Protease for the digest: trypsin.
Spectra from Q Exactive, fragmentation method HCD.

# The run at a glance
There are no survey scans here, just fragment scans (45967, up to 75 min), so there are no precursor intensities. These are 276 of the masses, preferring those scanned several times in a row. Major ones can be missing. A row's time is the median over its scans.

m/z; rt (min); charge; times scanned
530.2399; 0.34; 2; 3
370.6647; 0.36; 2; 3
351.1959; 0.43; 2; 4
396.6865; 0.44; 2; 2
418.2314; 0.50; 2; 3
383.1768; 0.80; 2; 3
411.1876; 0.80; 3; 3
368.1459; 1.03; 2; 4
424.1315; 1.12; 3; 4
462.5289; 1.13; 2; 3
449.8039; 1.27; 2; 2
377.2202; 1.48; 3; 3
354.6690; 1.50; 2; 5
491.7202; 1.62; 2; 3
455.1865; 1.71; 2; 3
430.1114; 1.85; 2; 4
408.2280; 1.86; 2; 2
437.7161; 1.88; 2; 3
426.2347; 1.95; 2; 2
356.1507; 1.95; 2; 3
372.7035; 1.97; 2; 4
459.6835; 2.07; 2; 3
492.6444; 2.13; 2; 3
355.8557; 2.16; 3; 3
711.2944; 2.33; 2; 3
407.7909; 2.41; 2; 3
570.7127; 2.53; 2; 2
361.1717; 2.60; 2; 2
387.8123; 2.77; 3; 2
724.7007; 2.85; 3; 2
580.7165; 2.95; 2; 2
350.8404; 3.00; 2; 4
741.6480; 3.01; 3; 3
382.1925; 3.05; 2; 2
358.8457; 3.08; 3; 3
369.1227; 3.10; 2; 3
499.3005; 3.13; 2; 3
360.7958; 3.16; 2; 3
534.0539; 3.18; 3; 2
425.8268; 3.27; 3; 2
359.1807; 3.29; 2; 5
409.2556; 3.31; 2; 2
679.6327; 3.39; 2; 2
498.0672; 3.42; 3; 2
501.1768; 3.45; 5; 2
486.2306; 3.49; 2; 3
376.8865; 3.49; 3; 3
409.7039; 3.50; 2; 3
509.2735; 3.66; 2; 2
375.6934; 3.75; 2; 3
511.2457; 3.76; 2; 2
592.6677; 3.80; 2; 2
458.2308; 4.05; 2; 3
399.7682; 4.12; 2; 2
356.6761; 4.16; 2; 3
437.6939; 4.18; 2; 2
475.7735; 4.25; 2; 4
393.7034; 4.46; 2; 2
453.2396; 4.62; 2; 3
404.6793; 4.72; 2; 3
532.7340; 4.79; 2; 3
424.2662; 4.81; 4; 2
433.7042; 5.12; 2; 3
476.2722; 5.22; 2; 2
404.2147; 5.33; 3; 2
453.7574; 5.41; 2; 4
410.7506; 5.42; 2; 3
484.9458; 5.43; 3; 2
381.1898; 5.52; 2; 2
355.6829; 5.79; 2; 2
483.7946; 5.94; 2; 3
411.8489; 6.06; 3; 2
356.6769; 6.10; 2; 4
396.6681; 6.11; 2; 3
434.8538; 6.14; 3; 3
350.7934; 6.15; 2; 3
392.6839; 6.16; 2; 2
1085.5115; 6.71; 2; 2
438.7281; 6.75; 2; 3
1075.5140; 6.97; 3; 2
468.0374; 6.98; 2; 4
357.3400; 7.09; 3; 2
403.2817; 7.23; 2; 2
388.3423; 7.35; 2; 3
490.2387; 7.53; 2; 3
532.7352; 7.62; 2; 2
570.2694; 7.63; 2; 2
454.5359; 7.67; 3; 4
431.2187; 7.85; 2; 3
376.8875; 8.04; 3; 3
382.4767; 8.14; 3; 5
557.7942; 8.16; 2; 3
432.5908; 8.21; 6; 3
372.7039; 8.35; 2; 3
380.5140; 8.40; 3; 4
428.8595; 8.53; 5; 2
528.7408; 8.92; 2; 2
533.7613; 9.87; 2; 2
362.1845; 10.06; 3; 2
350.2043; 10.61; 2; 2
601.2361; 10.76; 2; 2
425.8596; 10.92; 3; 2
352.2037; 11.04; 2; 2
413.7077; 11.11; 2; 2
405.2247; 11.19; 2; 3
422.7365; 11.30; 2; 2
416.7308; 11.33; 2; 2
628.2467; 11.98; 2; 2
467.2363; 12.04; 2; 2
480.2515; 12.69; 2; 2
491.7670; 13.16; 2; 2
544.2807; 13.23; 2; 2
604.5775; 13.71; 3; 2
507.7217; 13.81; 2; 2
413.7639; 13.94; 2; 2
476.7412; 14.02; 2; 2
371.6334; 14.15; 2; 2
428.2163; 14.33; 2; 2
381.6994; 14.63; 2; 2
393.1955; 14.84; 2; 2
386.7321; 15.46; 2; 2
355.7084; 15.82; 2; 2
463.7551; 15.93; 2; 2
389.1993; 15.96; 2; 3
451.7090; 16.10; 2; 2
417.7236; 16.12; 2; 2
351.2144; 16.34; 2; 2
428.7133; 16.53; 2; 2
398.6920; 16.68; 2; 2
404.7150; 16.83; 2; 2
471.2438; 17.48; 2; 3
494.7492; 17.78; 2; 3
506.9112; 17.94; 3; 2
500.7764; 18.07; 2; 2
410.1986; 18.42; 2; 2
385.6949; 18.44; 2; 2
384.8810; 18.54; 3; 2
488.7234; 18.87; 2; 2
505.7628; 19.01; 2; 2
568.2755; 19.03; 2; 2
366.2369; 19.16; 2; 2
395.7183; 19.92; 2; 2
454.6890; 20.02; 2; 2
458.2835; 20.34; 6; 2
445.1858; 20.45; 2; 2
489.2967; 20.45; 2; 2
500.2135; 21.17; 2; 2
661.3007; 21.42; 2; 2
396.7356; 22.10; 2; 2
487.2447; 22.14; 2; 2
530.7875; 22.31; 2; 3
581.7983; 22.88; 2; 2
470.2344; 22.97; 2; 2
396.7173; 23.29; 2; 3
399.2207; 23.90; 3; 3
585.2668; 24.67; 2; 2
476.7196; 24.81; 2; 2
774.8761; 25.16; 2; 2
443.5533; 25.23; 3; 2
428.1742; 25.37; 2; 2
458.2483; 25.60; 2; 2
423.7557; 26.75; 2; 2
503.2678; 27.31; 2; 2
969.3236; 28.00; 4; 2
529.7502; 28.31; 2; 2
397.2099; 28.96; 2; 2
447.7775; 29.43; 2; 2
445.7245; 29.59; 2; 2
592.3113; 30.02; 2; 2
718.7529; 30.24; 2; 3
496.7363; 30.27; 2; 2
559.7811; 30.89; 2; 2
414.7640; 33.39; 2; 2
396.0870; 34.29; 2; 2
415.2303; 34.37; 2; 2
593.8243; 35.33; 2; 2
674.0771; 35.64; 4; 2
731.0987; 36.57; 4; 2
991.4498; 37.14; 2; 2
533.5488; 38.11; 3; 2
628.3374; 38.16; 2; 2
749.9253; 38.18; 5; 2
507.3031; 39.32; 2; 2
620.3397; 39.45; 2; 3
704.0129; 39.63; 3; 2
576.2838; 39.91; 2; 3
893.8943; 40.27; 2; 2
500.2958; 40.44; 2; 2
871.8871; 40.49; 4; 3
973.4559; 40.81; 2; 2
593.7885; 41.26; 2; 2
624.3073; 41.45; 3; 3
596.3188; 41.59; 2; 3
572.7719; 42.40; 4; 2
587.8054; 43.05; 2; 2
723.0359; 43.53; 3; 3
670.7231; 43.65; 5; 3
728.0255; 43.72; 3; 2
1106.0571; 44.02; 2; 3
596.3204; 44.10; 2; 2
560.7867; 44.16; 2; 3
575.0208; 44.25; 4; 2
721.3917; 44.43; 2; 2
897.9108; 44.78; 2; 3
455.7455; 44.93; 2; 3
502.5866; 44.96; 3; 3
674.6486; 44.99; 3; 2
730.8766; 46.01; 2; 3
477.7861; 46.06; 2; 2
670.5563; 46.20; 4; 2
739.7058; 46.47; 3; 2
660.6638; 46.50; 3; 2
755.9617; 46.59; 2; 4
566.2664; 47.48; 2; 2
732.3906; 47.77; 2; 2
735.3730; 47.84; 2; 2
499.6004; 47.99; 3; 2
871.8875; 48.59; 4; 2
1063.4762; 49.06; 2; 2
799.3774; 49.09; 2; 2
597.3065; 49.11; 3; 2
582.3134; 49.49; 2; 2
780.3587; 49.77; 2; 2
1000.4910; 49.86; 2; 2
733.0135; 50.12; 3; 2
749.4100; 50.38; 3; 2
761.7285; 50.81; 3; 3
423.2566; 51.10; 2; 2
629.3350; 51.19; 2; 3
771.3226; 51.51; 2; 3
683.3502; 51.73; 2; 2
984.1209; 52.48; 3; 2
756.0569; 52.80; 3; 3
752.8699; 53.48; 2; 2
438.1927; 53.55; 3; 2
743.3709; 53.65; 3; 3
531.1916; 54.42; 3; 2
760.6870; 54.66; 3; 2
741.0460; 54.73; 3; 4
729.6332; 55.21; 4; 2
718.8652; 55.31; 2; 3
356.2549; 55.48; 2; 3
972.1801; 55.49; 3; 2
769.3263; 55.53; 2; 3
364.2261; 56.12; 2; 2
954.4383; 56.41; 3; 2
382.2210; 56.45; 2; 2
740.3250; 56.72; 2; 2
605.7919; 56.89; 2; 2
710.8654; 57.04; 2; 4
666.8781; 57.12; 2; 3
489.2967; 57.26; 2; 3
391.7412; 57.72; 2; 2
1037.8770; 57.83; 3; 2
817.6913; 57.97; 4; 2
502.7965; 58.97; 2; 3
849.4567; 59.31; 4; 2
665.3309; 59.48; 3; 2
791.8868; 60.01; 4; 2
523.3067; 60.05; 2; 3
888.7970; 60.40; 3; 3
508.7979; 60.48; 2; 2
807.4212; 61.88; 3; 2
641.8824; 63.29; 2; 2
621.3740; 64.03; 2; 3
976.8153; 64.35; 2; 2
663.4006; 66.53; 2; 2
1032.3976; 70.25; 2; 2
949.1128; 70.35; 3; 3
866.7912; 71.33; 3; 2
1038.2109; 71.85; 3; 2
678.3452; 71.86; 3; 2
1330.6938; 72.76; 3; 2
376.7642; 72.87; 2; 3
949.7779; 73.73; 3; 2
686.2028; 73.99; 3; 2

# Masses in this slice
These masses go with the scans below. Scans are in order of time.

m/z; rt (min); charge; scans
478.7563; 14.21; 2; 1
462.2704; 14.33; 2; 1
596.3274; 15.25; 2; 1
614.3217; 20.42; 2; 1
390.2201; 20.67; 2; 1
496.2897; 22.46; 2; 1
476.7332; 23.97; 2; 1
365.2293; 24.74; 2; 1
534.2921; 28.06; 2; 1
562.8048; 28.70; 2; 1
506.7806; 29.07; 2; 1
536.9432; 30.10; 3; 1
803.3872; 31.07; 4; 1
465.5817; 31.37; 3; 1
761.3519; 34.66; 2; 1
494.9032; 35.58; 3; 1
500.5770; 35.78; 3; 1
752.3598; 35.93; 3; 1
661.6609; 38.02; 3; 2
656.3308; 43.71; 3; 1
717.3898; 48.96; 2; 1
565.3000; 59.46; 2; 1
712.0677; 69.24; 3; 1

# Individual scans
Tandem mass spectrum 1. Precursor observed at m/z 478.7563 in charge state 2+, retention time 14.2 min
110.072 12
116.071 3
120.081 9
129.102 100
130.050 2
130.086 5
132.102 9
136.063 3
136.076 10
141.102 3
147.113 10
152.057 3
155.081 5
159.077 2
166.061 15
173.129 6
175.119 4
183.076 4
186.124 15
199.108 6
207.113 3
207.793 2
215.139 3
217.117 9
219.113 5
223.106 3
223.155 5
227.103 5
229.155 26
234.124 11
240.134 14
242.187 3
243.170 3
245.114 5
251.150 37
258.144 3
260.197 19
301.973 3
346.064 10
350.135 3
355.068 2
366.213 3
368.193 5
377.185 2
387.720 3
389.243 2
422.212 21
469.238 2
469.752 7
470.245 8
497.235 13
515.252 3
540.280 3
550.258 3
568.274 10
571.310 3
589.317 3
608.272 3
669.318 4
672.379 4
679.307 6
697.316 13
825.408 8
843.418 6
Suggested sequence: (pyro)-QAGKAEEIK
How sure: leaning, 80%
Other possibilities: none
Peaks accounted for: {"129.102": "y1-H2O+", "130.086": "y1-NH3+", "147.113": "y1+", "155.081": "a2+", "183.076": "b2+", "242.187": "y2-H2O+", "243.170": "y2-NH3+", "260.197": "y2+", "368.193": "b4+", "387.720": "y7++", "389.243": "y3+", "469.752": "p-H2O++", "470.245": "p-NH3++", "540.280": "a6+", "550.258": "b6-H2O+", "568.274": "b6+", "571.310": "y5-H2O+", "589.317": "y5+", "669.318": "a7+", "679.307": "b7-H2O+", "697.316": "b7+"}

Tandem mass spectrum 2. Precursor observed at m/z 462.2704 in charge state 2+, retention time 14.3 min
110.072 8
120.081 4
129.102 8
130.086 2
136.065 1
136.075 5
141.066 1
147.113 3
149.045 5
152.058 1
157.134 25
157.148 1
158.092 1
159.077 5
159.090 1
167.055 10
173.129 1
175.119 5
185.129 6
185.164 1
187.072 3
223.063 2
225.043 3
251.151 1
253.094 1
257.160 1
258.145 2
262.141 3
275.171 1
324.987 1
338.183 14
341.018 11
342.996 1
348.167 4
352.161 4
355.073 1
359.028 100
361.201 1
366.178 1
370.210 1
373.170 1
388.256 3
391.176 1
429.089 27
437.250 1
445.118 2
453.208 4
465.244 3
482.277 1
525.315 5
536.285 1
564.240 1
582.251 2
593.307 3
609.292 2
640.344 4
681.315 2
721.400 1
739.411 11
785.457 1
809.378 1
Suggested sequence: AIVDHLQK
How sure: confident, 99%
Other possibilities: none
Peaks accounted for: {"110.072": "immonium H", "129.102": "y1-H2O+", "130.086": "y1-NH3+", "147.113": "y1+", "157.134": "a2+", "185.129": "b2+", "257.160": "y2-H2O+", "258.145": "y2-NH3+", "275.171": "y2+", "352.161": "int(VDH)", "361.201": "y6-H2O++", "366.178": "int(DHL)", "370.210": "y6++", "388.256": "y3+", "465.244": "int(IVDH)", "525.315": "y4+", "536.285": "b5+", "640.344": "y5+", "721.400": "y6-H2O+", "739.411": "y6+"}

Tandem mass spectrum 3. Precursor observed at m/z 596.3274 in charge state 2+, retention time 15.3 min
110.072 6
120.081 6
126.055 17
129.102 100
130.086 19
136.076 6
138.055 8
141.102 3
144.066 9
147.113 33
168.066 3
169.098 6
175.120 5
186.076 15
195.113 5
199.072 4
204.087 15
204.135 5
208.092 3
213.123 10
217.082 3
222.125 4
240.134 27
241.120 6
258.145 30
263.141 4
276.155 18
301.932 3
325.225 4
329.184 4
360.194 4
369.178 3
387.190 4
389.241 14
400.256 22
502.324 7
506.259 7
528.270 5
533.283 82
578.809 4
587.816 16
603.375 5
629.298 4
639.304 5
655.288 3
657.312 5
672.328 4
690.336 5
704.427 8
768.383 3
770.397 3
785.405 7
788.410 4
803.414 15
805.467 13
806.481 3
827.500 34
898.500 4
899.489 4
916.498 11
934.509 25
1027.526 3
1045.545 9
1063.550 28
Suggested sequence: KEETTTLLEK
How sure: confident, 99%
Other possibilities: none
Peaks accounted for: {"129.102": "y1-H2O+", "130.086": "y1-NH3+", "147.113": "y1+", "240.134": "b2-H2O+", "241.120": "b2-NH3+", "258.145": "b2+", "276.155": "y2+", "369.178": "b3-H2O+", "387.190": "b3+", "389.241": "y3+", "502.324": "y4+", "587.816": "p-NH3++", "603.375": "y5+", "690.336": "b6+", "785.405": "b7-H2O+", "803.414": "b7+", "805.467": "y7+", "916.498": "b8+", "934.509": "y8+", "1027.526": "b9-H2O+", "1045.545": "b9+", "1063.550": "y9+"}

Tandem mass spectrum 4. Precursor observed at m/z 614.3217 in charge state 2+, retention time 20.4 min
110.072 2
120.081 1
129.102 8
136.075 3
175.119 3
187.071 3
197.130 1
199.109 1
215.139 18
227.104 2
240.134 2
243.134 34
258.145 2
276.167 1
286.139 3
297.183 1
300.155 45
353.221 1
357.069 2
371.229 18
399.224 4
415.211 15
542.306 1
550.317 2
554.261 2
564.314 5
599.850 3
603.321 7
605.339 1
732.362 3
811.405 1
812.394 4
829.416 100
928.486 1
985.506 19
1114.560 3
Suggested sequence: IEGVPENNVTR
How sure: confident, 99%
Other possibilities: none
Peaks accounted for: {"175.119": "y1+", "187.071": "int(EG)", "197.130": "int(VP)", "199.109": "int(PE-CO)", "215.139": "a2+", "227.104": "int(PE)", "243.134": "b2+", "276.167": "y2+", "286.139": "int(EGV)", "300.155": "b3+", "371.229": "a4+", "399.224": "b4+", "415.211": "y7++", "554.261": "int(PENNV)", "603.321": "y5+", "732.362": "y6+", "811.405": "y7-H2O+", "812.394": "y7-NH3+", "829.416": "y7+", "928.486": "y8+", "985.506": "y9+"}

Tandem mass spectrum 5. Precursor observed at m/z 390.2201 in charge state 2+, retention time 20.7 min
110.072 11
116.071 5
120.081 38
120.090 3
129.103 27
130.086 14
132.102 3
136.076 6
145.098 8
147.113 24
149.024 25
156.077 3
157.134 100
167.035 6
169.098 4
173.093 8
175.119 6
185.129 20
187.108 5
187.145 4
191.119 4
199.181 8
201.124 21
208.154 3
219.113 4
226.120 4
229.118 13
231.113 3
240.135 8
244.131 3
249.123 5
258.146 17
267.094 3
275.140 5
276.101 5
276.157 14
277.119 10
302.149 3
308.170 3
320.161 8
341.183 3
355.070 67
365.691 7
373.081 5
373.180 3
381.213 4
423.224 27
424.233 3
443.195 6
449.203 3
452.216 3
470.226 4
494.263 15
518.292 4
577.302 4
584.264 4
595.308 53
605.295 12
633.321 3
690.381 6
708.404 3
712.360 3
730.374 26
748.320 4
Suggested sequence: ALTAFEK
How sure: confident, 99%
Other possibilities: none
Peaks accounted for: {"120.081": "immonium F", "129.103": "y1-H2O+", "130.086": "y1-NH3+", "145.098": "int(TA-CO)", "147.113": "y1+", "157.134": "a2+", "173.093": "int(TA)", "185.129": "b2+", "191.119": "int(AF-CO)", "219.113": "int(AF)", "249.123": "int(FE-CO)", "258.146": "y2-H2O+", "276.157": "y2+", "277.119": "int(FE)", "302.149": "int(TAF-H2O)", "320.161": "int(TAF)", "381.213": "p-H2O++", "423.224": "y3+", "449.203": "int(TAFE)", "494.263": "y4+", "577.302": "y5-H2O+", "595.308": "y5+", "633.321": "b6+", "690.381": "y6-H2O+"}

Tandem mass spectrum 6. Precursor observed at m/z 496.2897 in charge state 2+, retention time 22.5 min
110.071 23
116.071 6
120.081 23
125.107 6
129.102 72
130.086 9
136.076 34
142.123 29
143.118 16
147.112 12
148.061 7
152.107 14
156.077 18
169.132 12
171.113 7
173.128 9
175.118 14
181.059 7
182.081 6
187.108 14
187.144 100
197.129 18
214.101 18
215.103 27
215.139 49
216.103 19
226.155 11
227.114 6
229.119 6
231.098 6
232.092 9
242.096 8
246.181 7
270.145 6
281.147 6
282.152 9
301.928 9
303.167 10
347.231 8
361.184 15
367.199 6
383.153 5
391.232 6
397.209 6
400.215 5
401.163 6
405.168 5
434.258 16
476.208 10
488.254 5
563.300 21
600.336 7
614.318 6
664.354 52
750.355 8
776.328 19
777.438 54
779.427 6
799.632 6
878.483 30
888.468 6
Suggested sequence: LTITESTVK
How sure: confident, 99%
Other possibilities: none
Peaks accounted for: {"129.102": "y1-H2O+", "130.086": "y1-NH3+", "147.112": "y1+", "187.144": "a2+", "197.129": "b2-H2O+", "215.139": "b2+", "246.181": "y2+", "282.152": "y5++", "347.231": "y3+", "434.258": "y4+", "563.300": "y5+", "664.354": "y6+", "777.438": "y7+", "878.483": "y8+"}

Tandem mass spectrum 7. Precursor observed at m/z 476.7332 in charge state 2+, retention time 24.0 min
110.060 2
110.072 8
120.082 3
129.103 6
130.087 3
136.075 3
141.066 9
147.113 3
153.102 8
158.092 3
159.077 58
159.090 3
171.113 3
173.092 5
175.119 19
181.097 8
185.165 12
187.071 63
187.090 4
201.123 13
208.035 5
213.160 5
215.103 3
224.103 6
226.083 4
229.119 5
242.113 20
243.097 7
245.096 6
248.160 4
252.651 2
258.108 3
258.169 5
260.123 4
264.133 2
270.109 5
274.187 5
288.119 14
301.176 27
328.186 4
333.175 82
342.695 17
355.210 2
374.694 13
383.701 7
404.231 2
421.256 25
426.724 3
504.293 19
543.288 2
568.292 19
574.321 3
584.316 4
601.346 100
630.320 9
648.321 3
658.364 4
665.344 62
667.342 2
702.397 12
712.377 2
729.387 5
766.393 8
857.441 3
Suggested sequence: DATPM(ox)FVR
How sure: confident, 99%
Other possibilities: none
Peaks accounted for: {"120.082": "immonium F", "158.092": "y1-NH3+", "159.077": "a2+", "173.092": "int(AT)", "175.119": "y1+", "187.071": "b2+", "245.096": "int(PM(ox))", "260.123": "a3+", "270.109": "b3-H2O+", "274.187": "y2+", "288.119": "b3+", "301.176": "y5-CH4SO++", "333.175": "y5++", "374.694": "y6-H2O++", "383.701": "y6++", "404.231": "y3-NH3+", "421.256": "y3+", "504.293": "y4-CH4SO+", "568.292": "y4+", "601.346": "y5-CH4SO+", "648.321": "y5-NH3+", "665.344": "y5+", "702.397": "y6-CH4SO+", "766.393": "y6+"}

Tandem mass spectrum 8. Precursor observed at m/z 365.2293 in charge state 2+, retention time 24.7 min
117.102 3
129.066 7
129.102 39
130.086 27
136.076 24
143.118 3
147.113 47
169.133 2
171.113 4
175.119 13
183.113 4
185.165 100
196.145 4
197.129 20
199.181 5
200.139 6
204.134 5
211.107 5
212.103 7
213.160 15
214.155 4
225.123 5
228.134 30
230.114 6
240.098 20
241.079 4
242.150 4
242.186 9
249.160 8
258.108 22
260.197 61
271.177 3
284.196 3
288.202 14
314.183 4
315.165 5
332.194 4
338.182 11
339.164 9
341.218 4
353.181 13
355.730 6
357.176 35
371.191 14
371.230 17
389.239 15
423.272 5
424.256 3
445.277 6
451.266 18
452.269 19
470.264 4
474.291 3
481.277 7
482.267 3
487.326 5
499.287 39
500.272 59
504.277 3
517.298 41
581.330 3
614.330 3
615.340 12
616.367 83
Suggested sequence: LVAGLEK
How sure: doubtful, 30%
Other possibilities: LAGVELK, doubtful, 20%; LGIGQ(deam)LK, doubtful, 10%
The evidence is split between these peptides.
Peaks accounted for under the best match: {"129.066": "int(AG)", "129.102": "y1-H2O+", "130.086": "y1-NH3+", "143.118": "int(VA-CO)", "147.113": "y1+", "171.113": "int(VA)", "185.165": "a2+", "213.160": "b2+", "228.134": "int(VAG)", "242.150": "int(AGL)", "284.196": "b3+", "341.218": "b4+", "371.191": "int(AGLE)", "371.230": "y3-H2O+", "389.239": "y3+", "499.287": "y5-H2O+", "500.272": "y5-NH3+", "517.298": "y5+", "616.367": "y6+"}

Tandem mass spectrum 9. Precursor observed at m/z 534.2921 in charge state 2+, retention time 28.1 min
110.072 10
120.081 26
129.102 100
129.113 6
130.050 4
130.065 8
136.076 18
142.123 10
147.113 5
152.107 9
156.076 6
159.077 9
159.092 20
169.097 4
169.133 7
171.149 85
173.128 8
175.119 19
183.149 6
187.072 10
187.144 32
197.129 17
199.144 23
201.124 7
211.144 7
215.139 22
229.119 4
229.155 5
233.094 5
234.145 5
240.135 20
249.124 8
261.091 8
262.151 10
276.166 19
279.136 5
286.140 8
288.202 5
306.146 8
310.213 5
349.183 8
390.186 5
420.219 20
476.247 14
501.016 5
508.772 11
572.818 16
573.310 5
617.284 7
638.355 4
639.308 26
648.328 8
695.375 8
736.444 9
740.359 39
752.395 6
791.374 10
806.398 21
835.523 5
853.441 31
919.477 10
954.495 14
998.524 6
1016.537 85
Suggested sequence: LTLTYAETR
How sure: confident, 99%
Other possibilities: none
Peaks accounted for: {"129.113": "immonium R", "136.076": "immonium Y", "175.119": "y1+", "187.144": "a2+", "197.129": "b2-H2O+", "215.139": "b2+", "276.166": "y2+", "310.213": "b3-H2O+", "476.247": "y4+", "639.308": "y5+", "740.359": "y6+", "853.441": "y7+", "954.495": "y8+"}

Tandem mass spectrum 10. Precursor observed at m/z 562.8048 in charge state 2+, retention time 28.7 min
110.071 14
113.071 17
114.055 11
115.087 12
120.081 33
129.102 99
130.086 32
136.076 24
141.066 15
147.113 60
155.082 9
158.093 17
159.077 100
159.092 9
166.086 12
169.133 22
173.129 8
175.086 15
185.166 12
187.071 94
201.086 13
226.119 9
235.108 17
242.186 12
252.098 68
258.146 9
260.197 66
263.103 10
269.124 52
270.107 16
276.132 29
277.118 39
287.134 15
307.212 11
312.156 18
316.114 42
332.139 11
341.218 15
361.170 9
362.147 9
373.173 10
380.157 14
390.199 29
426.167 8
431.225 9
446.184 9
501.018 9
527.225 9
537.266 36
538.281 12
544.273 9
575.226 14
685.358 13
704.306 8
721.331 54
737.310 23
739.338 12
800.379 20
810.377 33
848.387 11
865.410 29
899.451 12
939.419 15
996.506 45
Suggested sequence: KPVDFYDLK
How sure: confident, 99%
Other possibilities: none
Peaks accounted for: {"120.081": "immonium F", "129.102": "y1-H2O+", "130.086": "y1-NH3+", "136.076": "immonium Y", "147.113": "y1+", "242.186": "y2-H2O+", "260.197": "y2+", "307.212": "b3-H2O+", "312.156": "int(PVD)", "426.167": "int(DFY)", "538.281": "y4+", "685.358": "y5+", "737.310": "int(PVDFYD)", "800.379": "y6+", "848.387": "b7-NH3+", "865.410": "b7+", "899.451": "y7+", "996.506": "y8+"}

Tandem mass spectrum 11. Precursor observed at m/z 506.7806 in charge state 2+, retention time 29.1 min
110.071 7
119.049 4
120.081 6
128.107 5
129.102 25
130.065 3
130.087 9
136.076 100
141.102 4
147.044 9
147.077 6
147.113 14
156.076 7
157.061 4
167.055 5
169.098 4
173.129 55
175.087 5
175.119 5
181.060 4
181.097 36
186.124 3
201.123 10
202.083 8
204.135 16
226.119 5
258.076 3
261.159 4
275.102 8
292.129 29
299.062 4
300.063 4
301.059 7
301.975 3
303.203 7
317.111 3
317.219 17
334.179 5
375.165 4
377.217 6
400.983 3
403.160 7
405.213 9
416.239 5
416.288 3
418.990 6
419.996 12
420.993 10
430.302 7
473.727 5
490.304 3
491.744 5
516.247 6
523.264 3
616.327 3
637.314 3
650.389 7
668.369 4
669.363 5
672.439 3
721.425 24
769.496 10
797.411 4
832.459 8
Suggested sequence: YQAGYLLGK
How sure: tentative, 50%
Other possibilities: YQAGYLIGK, tentative, 50%
The I/L forms fit the peaks equally well.
Peaks accounted for under the best match: {"129.102": "y1-H2O+", "130.087": "y1-NH3+", "136.076": "immonium Y", "147.113": "y1+", "186.124": "y2-H2O+", "204.135": "y2+", "275.102": "b2-NH3+", "292.129": "b2+", "317.219": "y3+", "334.179": "int(GYL)", "403.160": "b4-NH3+", "405.213": "int(AGYL)", "430.302": "y4+", "650.389": "y6+", "721.425": "y7+", "832.459": "y8-NH3+"}

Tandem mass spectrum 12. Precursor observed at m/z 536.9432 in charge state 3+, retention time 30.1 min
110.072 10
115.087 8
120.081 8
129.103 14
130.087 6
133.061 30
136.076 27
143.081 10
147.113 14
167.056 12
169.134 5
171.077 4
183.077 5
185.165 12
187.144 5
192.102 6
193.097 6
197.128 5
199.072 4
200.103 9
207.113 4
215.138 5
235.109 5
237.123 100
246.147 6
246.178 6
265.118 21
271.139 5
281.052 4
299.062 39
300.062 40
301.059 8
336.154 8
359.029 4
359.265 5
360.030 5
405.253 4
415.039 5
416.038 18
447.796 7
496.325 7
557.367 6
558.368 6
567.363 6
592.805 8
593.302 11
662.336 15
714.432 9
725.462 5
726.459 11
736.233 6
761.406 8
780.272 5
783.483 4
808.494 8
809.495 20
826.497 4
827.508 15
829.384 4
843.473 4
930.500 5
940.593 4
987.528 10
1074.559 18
Suggested sequence: TYAAQSGSEFAHLVK
How sure: confident, 99%
Other possibilities: none
Peaks accounted for: {"110.072": "immonium H", "115.087": "int(AA-CO)", "120.081": "immonium F", "129.103": "y1-H2O+", "130.087": "y1-NH3+", "136.076": "immonium Y", "143.081": "int(AA)", "147.113": "y1+", "200.103": "int(AQ)", "207.113": "int(YA-CO)", "235.109": "int(YA)", "237.123": "a2+", "246.178": "y2+", "265.118": "b2+", "271.139": "int(AAQ)", "336.154": "b3+", "359.265": "y3+", "496.325": "y4+", "567.363": "y5+", "592.805": "y11-H2O++", "593.302": "y11-NH3++", "714.432": "y6+", "843.473": "y7+", "930.500": "y8+", "987.528": "y9+", "1074.559": "y10+"}

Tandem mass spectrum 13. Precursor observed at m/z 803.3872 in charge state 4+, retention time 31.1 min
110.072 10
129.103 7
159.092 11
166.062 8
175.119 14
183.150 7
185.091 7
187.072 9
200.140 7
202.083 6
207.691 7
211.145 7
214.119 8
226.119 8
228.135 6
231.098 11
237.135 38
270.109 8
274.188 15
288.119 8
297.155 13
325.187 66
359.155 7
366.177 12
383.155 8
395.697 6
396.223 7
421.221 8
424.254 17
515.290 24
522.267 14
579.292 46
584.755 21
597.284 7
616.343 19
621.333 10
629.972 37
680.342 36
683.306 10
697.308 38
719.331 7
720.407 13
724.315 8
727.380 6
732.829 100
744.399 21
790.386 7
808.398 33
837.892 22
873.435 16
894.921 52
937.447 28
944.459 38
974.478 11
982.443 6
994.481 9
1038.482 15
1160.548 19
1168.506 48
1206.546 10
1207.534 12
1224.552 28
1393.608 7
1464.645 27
Suggested sequence: VHEQTYSHGEPQAPLNVVGETEQTGTM(ox)VR
How sure: confident, 99%
Other possibilities: none
Peaks accounted for: {"110.072": "immonium H", "175.119": "y1+", "183.150": "int(PL-CO)", "187.072": "int(GE)", "200.140": "int(LN-CO)", "211.145": "int(PL)", "214.119": "int(NV)", "226.119": "int(PQ)", "228.135": "int(LN)", "231.098": "int(ET)", "237.135": "b2+", "270.109": "int(GET-H2O)", "274.188": "y2+", "288.119": "int(GET)", "297.155": "int(PQA)", "325.187": "int(PLN)", "359.155": "int(EQT)", "366.177": "b3+", "395.697": "y7-H2O++", "396.223": "int(APLN)", "421.221": "y3+", "424.254": "int(PLNV)", "515.290": "y5-CH4SO+", "522.267": "y4+", "579.292": "y5+", "584.755": "b10++", "616.343": "y6-CH4SO+", "621.333": "int(PQAPLN)", "629.972": "b17+++", "680.342": "y6+", "697.308": "b12++", "724.315": "b13-NH3++", "732.829": "b13++", "744.399": "y7-CH4SO+", "790.386": "y7-H2O+", "808.398": "y7+", "837.892": "b15++", "894.921": "b16++", "937.447": "y8+", "944.459": "b17++", "982.443": "b8+", "1038.482": "y9+", "1160.548": "y11-CH4SO+", "1168.506": "b10+", "1206.546": "y11-H2O+", "1207.534": "y11-NH3+", "1224.552": "y11+", "1393.608": "b12+", "1464.645": "b13+"}

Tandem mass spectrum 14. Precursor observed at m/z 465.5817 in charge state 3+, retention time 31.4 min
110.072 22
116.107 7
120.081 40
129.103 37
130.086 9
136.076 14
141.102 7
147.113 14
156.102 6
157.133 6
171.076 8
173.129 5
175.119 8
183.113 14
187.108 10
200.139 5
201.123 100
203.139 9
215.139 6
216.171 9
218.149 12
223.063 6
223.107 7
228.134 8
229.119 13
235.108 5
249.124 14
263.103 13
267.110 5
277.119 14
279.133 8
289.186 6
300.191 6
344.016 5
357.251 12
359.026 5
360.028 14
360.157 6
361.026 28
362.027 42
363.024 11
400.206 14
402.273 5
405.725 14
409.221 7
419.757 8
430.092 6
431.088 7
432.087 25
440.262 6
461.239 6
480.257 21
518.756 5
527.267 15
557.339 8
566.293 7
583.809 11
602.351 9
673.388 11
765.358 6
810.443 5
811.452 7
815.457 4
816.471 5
Suggested sequence: DLLNEHAAELAAK
How sure: confident, 99%
Other possibilities: none
Peaks accounted for: {"110.072": "immonium H", "129.103": "y1-H2O+", "130.086": "y1-NH3+", "147.113": "y1+", "200.139": "y2-H2O+", "201.123": "a2+", "218.149": "y2+", "229.119": "b2+", "289.186": "y3+", "402.273": "y4+", "405.725": "y8++", "461.239": "y9-H2O++", "518.756": "y10-NH3++", "527.267": "y10++", "583.809": "y11++", "602.351": "y6+", "673.388": "y7+", "810.443": "y8+"}

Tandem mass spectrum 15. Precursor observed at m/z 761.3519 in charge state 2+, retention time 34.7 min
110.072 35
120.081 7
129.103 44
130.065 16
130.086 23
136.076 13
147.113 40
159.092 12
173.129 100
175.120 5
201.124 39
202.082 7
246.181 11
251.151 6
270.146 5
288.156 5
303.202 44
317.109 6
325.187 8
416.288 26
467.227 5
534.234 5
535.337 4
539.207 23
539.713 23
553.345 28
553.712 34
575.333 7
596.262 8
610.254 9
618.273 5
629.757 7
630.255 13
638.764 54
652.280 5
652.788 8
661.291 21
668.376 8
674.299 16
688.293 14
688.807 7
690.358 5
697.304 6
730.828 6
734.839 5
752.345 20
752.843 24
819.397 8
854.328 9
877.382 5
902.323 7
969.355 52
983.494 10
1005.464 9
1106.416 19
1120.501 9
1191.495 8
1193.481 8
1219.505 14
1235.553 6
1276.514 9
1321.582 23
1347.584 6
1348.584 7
Suggested sequence: SLSNDWEDHLGVK, carrying a sodium ion in place of a proton (+21.982 Da) at an undetermined site
How sure: fairly confident, 90%
Other possibilities: none
Peaks accounted for: {"110.072": "immonium H", "129.103": "y1-H2O+", "130.086": "y1-NH3+", "147.113": "y1+", "159.092": "immonium W", "173.129": "a2+", "201.124": "b2+", "202.082": "int(SN)", "246.181": "y2+", "251.151": "int(HL)", "270.146": "b3-H2O+", "288.156": "b3+", "303.202": "y3+", "317.109": "int(SND)", "416.288": "y4+", "553.345": "y5+", "553.712": "b9++", "610.254": "b10++", "629.757": "b11-H2O++", "630.255": "b11-NH3++", "638.764": "b11++", "652.280": "y11-H2O++", "652.788": "y11-NH3++", "661.291": "y11++", "668.376": "y6+", "688.293": "b12++", "752.345": "p-H2O++", "752.843": "p-NH3++", "819.397": "y7+", "854.328": "b7+", "969.355": "b8+", "1005.464": "y8+", "1106.416": "b9+", "1120.501": "y9+", "1219.505": "b10+", "1276.514": "b11+", "1321.582": "y11+"}

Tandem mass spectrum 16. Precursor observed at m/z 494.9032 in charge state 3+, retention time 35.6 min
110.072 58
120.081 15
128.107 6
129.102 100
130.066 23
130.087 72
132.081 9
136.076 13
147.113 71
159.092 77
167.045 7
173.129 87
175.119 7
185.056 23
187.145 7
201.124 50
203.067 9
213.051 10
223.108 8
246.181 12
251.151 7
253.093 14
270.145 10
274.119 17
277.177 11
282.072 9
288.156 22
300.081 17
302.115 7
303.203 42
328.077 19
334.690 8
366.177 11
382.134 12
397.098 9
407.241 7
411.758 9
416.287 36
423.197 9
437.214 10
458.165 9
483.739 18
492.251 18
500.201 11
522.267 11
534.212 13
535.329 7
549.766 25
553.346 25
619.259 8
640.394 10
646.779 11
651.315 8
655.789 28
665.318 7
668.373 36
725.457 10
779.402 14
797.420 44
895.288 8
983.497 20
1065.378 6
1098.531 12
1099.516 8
Compared with scan 15, this peptide measures about 39.00 Da lighter. Shared peaks include that scan's b2+, b3+, y1+, y2+, y3+, y4+, y5+ and y6+. Shifted by that mass, divided by the ion's charge: that scan's b9++ to 534.212, b11++ to 619.259.
Suggested sequence: SLSN(-nh3)DWEDHLGVK
How sure: fairly confident, 90%
Other possibilities: none
Peaks accounted for: {"110.072": "immonium H", "129.102": "y1-H2O+", "130.087": "y1-NH3+", "147.113": "y1+", "159.092": "immonium W", "167.045": "int(SN(-nh3)-H2O)", "173.129": "a2+", "185.056": "int(SN(-nh3))", "201.124": "b2+", "213.051": "int(N(-nh3)D)", "246.181": "y2+", "251.151": "int(HL)", "253.093": "int(DH)", "270.145": "b3-H2O+", "274.119": "int(DW-CO)", "277.177": "y5++", "282.072": "int(SN(-nh3)D-H2O)", "288.156": "b3+", "300.081": "int(SN(-nh3)D)", "302.115": "int(DW)", "303.203": "y3+", "334.690": "y6++", "366.177": "int(DHL)", "382.134": "int(EDH)", "407.241": "int(HLGV)", "416.287": "y4+", "423.197": "int(DHLG)", "483.739": "y8-NH3++", "492.251": "y8++", "500.201": "b5+", "534.212": "b9++", "549.766": "y9++", "553.346": "y5+", "619.259": "b11++", "668.373": "y6+", "779.402": "y7-H2O+", "797.420": "y7+", "983.497": "y8+", "1098.531": "y9+"}

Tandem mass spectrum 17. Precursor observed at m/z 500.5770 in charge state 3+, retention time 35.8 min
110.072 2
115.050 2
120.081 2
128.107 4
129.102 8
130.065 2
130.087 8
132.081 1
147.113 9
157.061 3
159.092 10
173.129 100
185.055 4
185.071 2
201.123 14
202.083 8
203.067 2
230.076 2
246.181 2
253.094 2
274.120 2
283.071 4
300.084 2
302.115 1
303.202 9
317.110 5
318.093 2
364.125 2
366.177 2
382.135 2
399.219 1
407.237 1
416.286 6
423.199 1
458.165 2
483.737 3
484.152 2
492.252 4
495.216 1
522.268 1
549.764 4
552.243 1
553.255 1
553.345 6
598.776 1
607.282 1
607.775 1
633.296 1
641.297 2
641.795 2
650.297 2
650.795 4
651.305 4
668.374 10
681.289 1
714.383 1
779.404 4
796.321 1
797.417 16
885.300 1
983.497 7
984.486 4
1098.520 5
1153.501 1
Against scan 16, this peptide measures about 17.02 Da heavier. Recurring here: scan 16's y4+, y5+, y6+, y7+, y8+, y8++, y9+ and y9++.
Suggested sequence: SLSNDWEDHLGVK
How sure: confident, 99%
Other possibilities: none
Peaks accounted for: {"110.072": "immonium H", "129.102": "y1-H2O+", "130.087": "y1-NH3+", "147.113": "y1+", "159.092": "immonium W", "173.129": "a2+", "201.123": "b2+", "202.083": "int(SN)", "230.076": "int(ND)", "246.181": "y2+", "253.094": "int(DH)", "274.120": "int(DW-CO)", "302.115": "int(DW)", "303.202": "y3+", "317.110": "int(SND)", "364.125": "int(EDH-H2O)", "366.177": "int(DHL)", "382.135": "int(EDH)", "407.237": "int(HLGV)", "416.286": "y4+", "423.199": "int(DHLG)", "483.737": "y8-NH3++", "492.252": "y8++", "495.216": "int(EDHL)", "549.764": "y9++", "553.345": "y5+", "641.297": "y11-H2O++", "641.795": "y11-NH3++", "650.297": "y11++", "668.374": "y6+", "779.404": "y7-H2O+", "797.417": "y7+", "983.497": "y8+", "1098.520": "y9+"}

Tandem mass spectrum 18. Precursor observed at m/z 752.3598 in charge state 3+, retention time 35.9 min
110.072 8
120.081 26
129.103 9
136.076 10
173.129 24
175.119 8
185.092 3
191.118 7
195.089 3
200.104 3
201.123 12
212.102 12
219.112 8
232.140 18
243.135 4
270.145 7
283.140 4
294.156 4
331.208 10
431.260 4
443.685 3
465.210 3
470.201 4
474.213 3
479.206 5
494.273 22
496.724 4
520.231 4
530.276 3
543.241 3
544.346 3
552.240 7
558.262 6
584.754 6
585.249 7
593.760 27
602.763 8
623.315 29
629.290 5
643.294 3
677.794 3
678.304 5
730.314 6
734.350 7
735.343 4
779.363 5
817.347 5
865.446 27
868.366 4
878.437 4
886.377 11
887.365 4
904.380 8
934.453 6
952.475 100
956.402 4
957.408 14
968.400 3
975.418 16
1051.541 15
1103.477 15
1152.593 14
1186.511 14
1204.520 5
Suggested sequence: FATTHGDSSAQTVSLEEYVGR
How sure: confident, 99%
Other possibilities: none
Peaks accounted for: {"110.072": "immonium H", "120.081": "immonium F", "136.076": "immonium Y", "173.129": "int(TV-CO)", "175.119": "y1+", "191.118": "a2+", "195.089": "int(HG)", "200.104": "int(AQ)", "201.123": "int(TV)", "219.112": "b2+", "232.140": "y2+", "243.135": "int(LE)", "331.208": "y3+", "443.685": "b9-H2O++", "479.206": "b10-H2O++", "494.273": "y4+", "543.241": "b11-H2O++", "552.240": "b11++", "558.262": "b5+", "593.760": "b12-H2O++", "602.763": "b12++", "623.315": "y5+", "643.294": "b13-H2O++", "730.314": "b7+", "734.350": "y6-H2O+", "817.347": "b8+", "865.446": "y7+", "886.377": "b9-H2O+", "904.380": "b9+", "934.453": "y8-H2O+", "952.475": "y8+", "957.408": "b10-H2O+", "975.418": "b10+", "1051.541": "y9+", "1103.477": "b11+", "1152.593": "y10+", "1186.511": "b12-H2O+", "1204.520": "b12+"}

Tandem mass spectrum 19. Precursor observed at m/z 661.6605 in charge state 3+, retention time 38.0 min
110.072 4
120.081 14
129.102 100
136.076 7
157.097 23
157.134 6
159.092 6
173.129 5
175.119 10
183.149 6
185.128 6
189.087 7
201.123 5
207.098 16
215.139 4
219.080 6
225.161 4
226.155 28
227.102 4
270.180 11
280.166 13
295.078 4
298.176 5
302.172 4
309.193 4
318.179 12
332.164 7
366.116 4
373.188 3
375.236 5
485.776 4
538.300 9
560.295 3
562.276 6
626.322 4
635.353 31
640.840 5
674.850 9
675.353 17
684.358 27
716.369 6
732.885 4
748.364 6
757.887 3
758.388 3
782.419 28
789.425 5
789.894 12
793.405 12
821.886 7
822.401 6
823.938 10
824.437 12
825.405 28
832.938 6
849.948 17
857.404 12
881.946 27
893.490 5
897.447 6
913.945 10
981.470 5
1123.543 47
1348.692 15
Suggested sequence: GVLAM(ox)M(ox)PKPEDFPYTVR
How sure: confident, 99%
Other possibilities: none
Peaks accounted for: {"120.081": "immonium F", "129.102": "a2+", "136.076": "immonium Y", "157.097": "b2+", "157.134": "int(LA-CO)", "173.129": "int(TV-CO)", "175.119": "y1+", "185.128": "int(LA)", "201.123": "int(TV)", "219.080": "int(AM(ox))", "226.155": "int(PK)", "227.102": "int(PE)", "270.180": "b3+", "295.078": "int(M(ox)M(ox))", "318.179": "y5++", "332.164": "int(LAM(ox))", "366.116": "int(AM(ox)M(ox))", "373.188": "int(M(ox)PK)", "375.236": "y3+", "538.300": "y4+", "562.276": "y9++", "626.322": "y10++", "635.353": "y5+", "674.850": "y11++", "716.369": "y12-CH4SO++", "748.364": "y12++", "782.419": "y6+", "821.886": "y13++", "825.405": "y14-CH4SO++", "857.404": "y14++", "881.946": "y15-CH4SO++", "893.490": "b9-CH4SO+", "897.447": "y7+", "913.945": "y15++", "1123.543": "y9+", "1348.692": "y11+"}

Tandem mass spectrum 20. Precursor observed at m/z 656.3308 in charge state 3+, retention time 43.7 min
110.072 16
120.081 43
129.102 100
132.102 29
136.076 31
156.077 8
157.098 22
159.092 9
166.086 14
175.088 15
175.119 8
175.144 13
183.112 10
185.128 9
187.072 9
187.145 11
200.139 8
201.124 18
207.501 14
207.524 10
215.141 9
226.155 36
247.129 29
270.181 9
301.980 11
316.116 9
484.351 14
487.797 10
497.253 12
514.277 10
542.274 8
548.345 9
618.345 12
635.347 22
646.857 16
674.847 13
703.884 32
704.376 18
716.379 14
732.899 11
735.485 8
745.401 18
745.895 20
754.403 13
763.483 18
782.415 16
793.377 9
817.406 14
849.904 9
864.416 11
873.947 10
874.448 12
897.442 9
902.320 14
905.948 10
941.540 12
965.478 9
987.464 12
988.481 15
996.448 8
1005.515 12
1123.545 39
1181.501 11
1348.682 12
Against scan 19, the neutral mass is about 15.99 Da lighter. Recurring here: that scan's b3+, y1+, y5+, y6+, y7+, y9+, y11+ and y11++. Shifted by that mass, divided by the ion's charge: that scan's y15++ to 905.948.
Suggested sequence: GVLAM(ox)MPKPEDFPYTVR
How sure: tentative, 55%
Other possibilities: GVLAMM(ox)PKPEDFPYTVR, tentative, 45%
The doubt is over which residue is modified.
Peaks accounted for under the best match: {"120.081": "immonium F", "129.102": "a2+", "136.076": "immonium Y", "157.098": "b2+", "175.119": "y1+", "270.181": "b3+", "635.347": "y5+", "674.847": "y11++", "782.415": "y6+", "873.947": "y15-CH4SO++", "874.448": "y15-CH4SO++ isotope", "897.442": "y7+", "905.948": "y15++", "1123.545": "y9+", "1348.682": "y11+"}

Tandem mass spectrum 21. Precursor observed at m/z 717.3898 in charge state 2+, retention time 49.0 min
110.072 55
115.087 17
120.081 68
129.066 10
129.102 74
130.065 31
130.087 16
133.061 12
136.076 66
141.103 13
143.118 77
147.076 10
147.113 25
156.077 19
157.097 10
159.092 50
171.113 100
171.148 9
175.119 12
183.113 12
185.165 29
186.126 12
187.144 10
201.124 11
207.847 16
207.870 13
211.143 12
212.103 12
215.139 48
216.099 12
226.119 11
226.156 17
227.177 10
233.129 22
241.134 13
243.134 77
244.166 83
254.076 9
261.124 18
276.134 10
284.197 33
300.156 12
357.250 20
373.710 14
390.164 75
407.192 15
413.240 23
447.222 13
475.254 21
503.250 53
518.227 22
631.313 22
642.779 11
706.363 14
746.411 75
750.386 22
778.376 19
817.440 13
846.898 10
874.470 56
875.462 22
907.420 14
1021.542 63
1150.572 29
Suggested sequence: AVIEFGAPYEIPK
How sure: confident, 99%
Other possibilities: none
Peaks accounted for: {"120.081": "immonium F", "129.066": "int(GA)", "129.102": "y1-H2O+", "130.087": "y1-NH3+", "136.076": "immonium Y", "143.118": "a2+", "147.113": "y1+", "171.113": "b2+", "211.143": "int(IP)", "215.139": "int(IE-CO)", "226.119": "int(GAP)", "226.156": "y2-H2O+", "233.129": "int(PY-CO)", "243.134": "int(IE)", "244.166": "y2+", "261.124": "int(PY)", "276.134": "int(FGA)", "284.197": "b3+", "357.250": "y3+", "373.710": "y6++", "390.164": "int(PYE)", "413.240": "b4+", "447.222": "int(IEFG)", "503.250": "int(PYEI)", "746.411": "y6+", "817.440": "y7+", "874.470": "y8+", "1021.542": "y9+", "1150.572": "y10+"}

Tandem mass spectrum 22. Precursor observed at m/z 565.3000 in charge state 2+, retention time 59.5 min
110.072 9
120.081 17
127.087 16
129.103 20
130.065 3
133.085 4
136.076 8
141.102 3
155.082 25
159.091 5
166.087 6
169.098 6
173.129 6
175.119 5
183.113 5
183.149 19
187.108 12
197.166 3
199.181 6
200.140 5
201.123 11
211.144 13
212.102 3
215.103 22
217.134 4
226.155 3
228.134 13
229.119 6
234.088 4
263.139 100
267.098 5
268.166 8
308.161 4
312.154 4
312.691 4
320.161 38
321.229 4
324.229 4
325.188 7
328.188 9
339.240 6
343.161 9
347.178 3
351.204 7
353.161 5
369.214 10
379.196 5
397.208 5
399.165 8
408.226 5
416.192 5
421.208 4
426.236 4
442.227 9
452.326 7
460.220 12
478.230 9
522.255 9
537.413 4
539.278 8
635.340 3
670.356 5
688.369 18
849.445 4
Suggested sequence: VDLNPIGTGPF
How sure: confident, 99%
Other possibilities: none
Peaks accounted for: {"120.081": "immonium F", "127.087": "int(GP-CO)", "155.082": "int(GP)", "166.087": "y1+", "183.149": "int(PI-CO)", "187.108": "a2+", "200.140": "int(LN-CO)", "201.123": "int(DL-CO)", "211.144": "int(PI)", "212.102": "int(NP)", "215.103": "b2+", "228.134": "int(LN)", "229.119": "int(DL)", "263.139": "y2+", "268.166": "int(PIG)", "320.161": "y3+", "325.188": "int(LNP)", "328.188": "b3+", "343.161": "int(DLN)", "369.214": "int(PIGT)", "421.208": "y4+", "426.236": "int(PIGTG)", "442.227": "b4+", "460.220": "y5-H2O+", "478.230": "y5+", "522.255": "b5-NH3+", "539.278": "b5+", "635.340": "b6-NH3+", "670.356": "y7-H2O+", "688.369": "y7+", "849.445": "b9-H2O+"}

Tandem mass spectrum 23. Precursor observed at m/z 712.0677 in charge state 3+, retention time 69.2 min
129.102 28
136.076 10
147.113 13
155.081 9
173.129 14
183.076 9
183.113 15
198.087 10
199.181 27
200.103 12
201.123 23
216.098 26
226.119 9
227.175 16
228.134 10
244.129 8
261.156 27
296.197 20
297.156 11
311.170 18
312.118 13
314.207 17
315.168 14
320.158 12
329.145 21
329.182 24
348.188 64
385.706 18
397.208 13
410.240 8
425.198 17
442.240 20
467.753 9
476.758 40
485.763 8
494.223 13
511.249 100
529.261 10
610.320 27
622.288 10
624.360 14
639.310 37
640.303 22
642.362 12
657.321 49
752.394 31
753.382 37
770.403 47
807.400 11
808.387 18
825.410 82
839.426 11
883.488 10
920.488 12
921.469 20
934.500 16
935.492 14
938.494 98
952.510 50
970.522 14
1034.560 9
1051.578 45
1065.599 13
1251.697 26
Suggested sequence: QAEISQLLSLIINTVYSNK
How sure: confident, 99%
Other possibilities: none
Peaks accounted for: {"129.102": "y1-H2O+", "136.076": "immonium Y", "147.113": "y1+", "173.129": "int(IS-CO)", "183.076": "b2-NH3+", "183.113": "int(IS-H2O)", "198.087": "int(SQ-H2O)", "199.181": "int(LL-CO)", "200.103": "b2+", "201.123": "int(IS)", "216.098": "int(SQ)", "227.175": "int(LL)", "228.134": "int(IN)", "244.129": "y2-NH3+", "261.156": "y2+", "296.197": "int(LLS-H2O)", "297.156": "int(NTV-H2O)", "311.170": "int(ISQ-H2O)", "312.118": "b3-NH3+", "314.207": "int(LLS)", "315.168": "int(NTV)", "329.145": "b3+", "329.182": "int(ISQ)", "348.188": "y3+", "425.198": "b4-NH3+", "494.223": "y4-NH3+", "511.249": "y4+", "529.261": "b5+", "610.320": "y5+", "639.310": "b6-H2O+", "657.321": "b6+", "752.394": "b7-H2O+", "753.382": "b7-NH3+", "770.403": "b7+", "807.400": "y7-H2O+", "808.387": "y7-NH3+", "825.410": "y7+", "883.488": "b8+", "920.488": "y8-H2O+", "921.469": "y8-NH3+", "938.494": "y8+", "952.510": "b9-H2O+", "970.522": "b9+", "1034.560": "y9-NH3+", "1051.578": "y9+", "1065.599": "b10-H2O+", "1251.697": "y11+"}

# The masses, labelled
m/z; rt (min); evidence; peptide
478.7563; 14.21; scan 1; (pyro)-QAGKAEEIK (uncertain)
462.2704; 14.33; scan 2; AIVDHLQK
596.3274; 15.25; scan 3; KEETTTLLEK
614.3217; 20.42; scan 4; IEGVPENNVTR
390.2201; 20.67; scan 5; ALTAFEK
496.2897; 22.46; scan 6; LTITESTVK
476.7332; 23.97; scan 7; DATPM(ox)FVR
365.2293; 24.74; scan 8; LVAGLEK (only a guess)
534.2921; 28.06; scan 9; LTLTYAETR
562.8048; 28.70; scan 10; KPVDFYDLK
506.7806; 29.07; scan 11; YQAGYLLGK (I or L uncertain)
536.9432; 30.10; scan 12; TYAAQSGSEFAHLVK
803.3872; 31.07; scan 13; VHEQTYSHGEPQAPLNVVGETEQTGTM(ox)VR
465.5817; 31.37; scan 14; DLLNEHAAELAAK
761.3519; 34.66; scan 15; SLSNDWEDHLGVK, carrying a sodium ion in place of a proton (+21.982 Da) at an undetermined site
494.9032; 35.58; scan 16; SLSN(-nh3)DWEDHLGVK
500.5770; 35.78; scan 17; SLSNDWEDHLGVK
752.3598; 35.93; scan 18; FATTHGDSSAQTVSLEEYVGR
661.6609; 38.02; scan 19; GVLAM(ox)M(ox)PKPEDFPYTVR
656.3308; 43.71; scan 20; GVLAM(ox)MPKPEDFPYTVR (site uncertain)
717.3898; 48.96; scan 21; AVIEFGAPYEIPK
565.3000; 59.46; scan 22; VDLNPIGTGPF
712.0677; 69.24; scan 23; QAEISQLLSLIINTVYSNK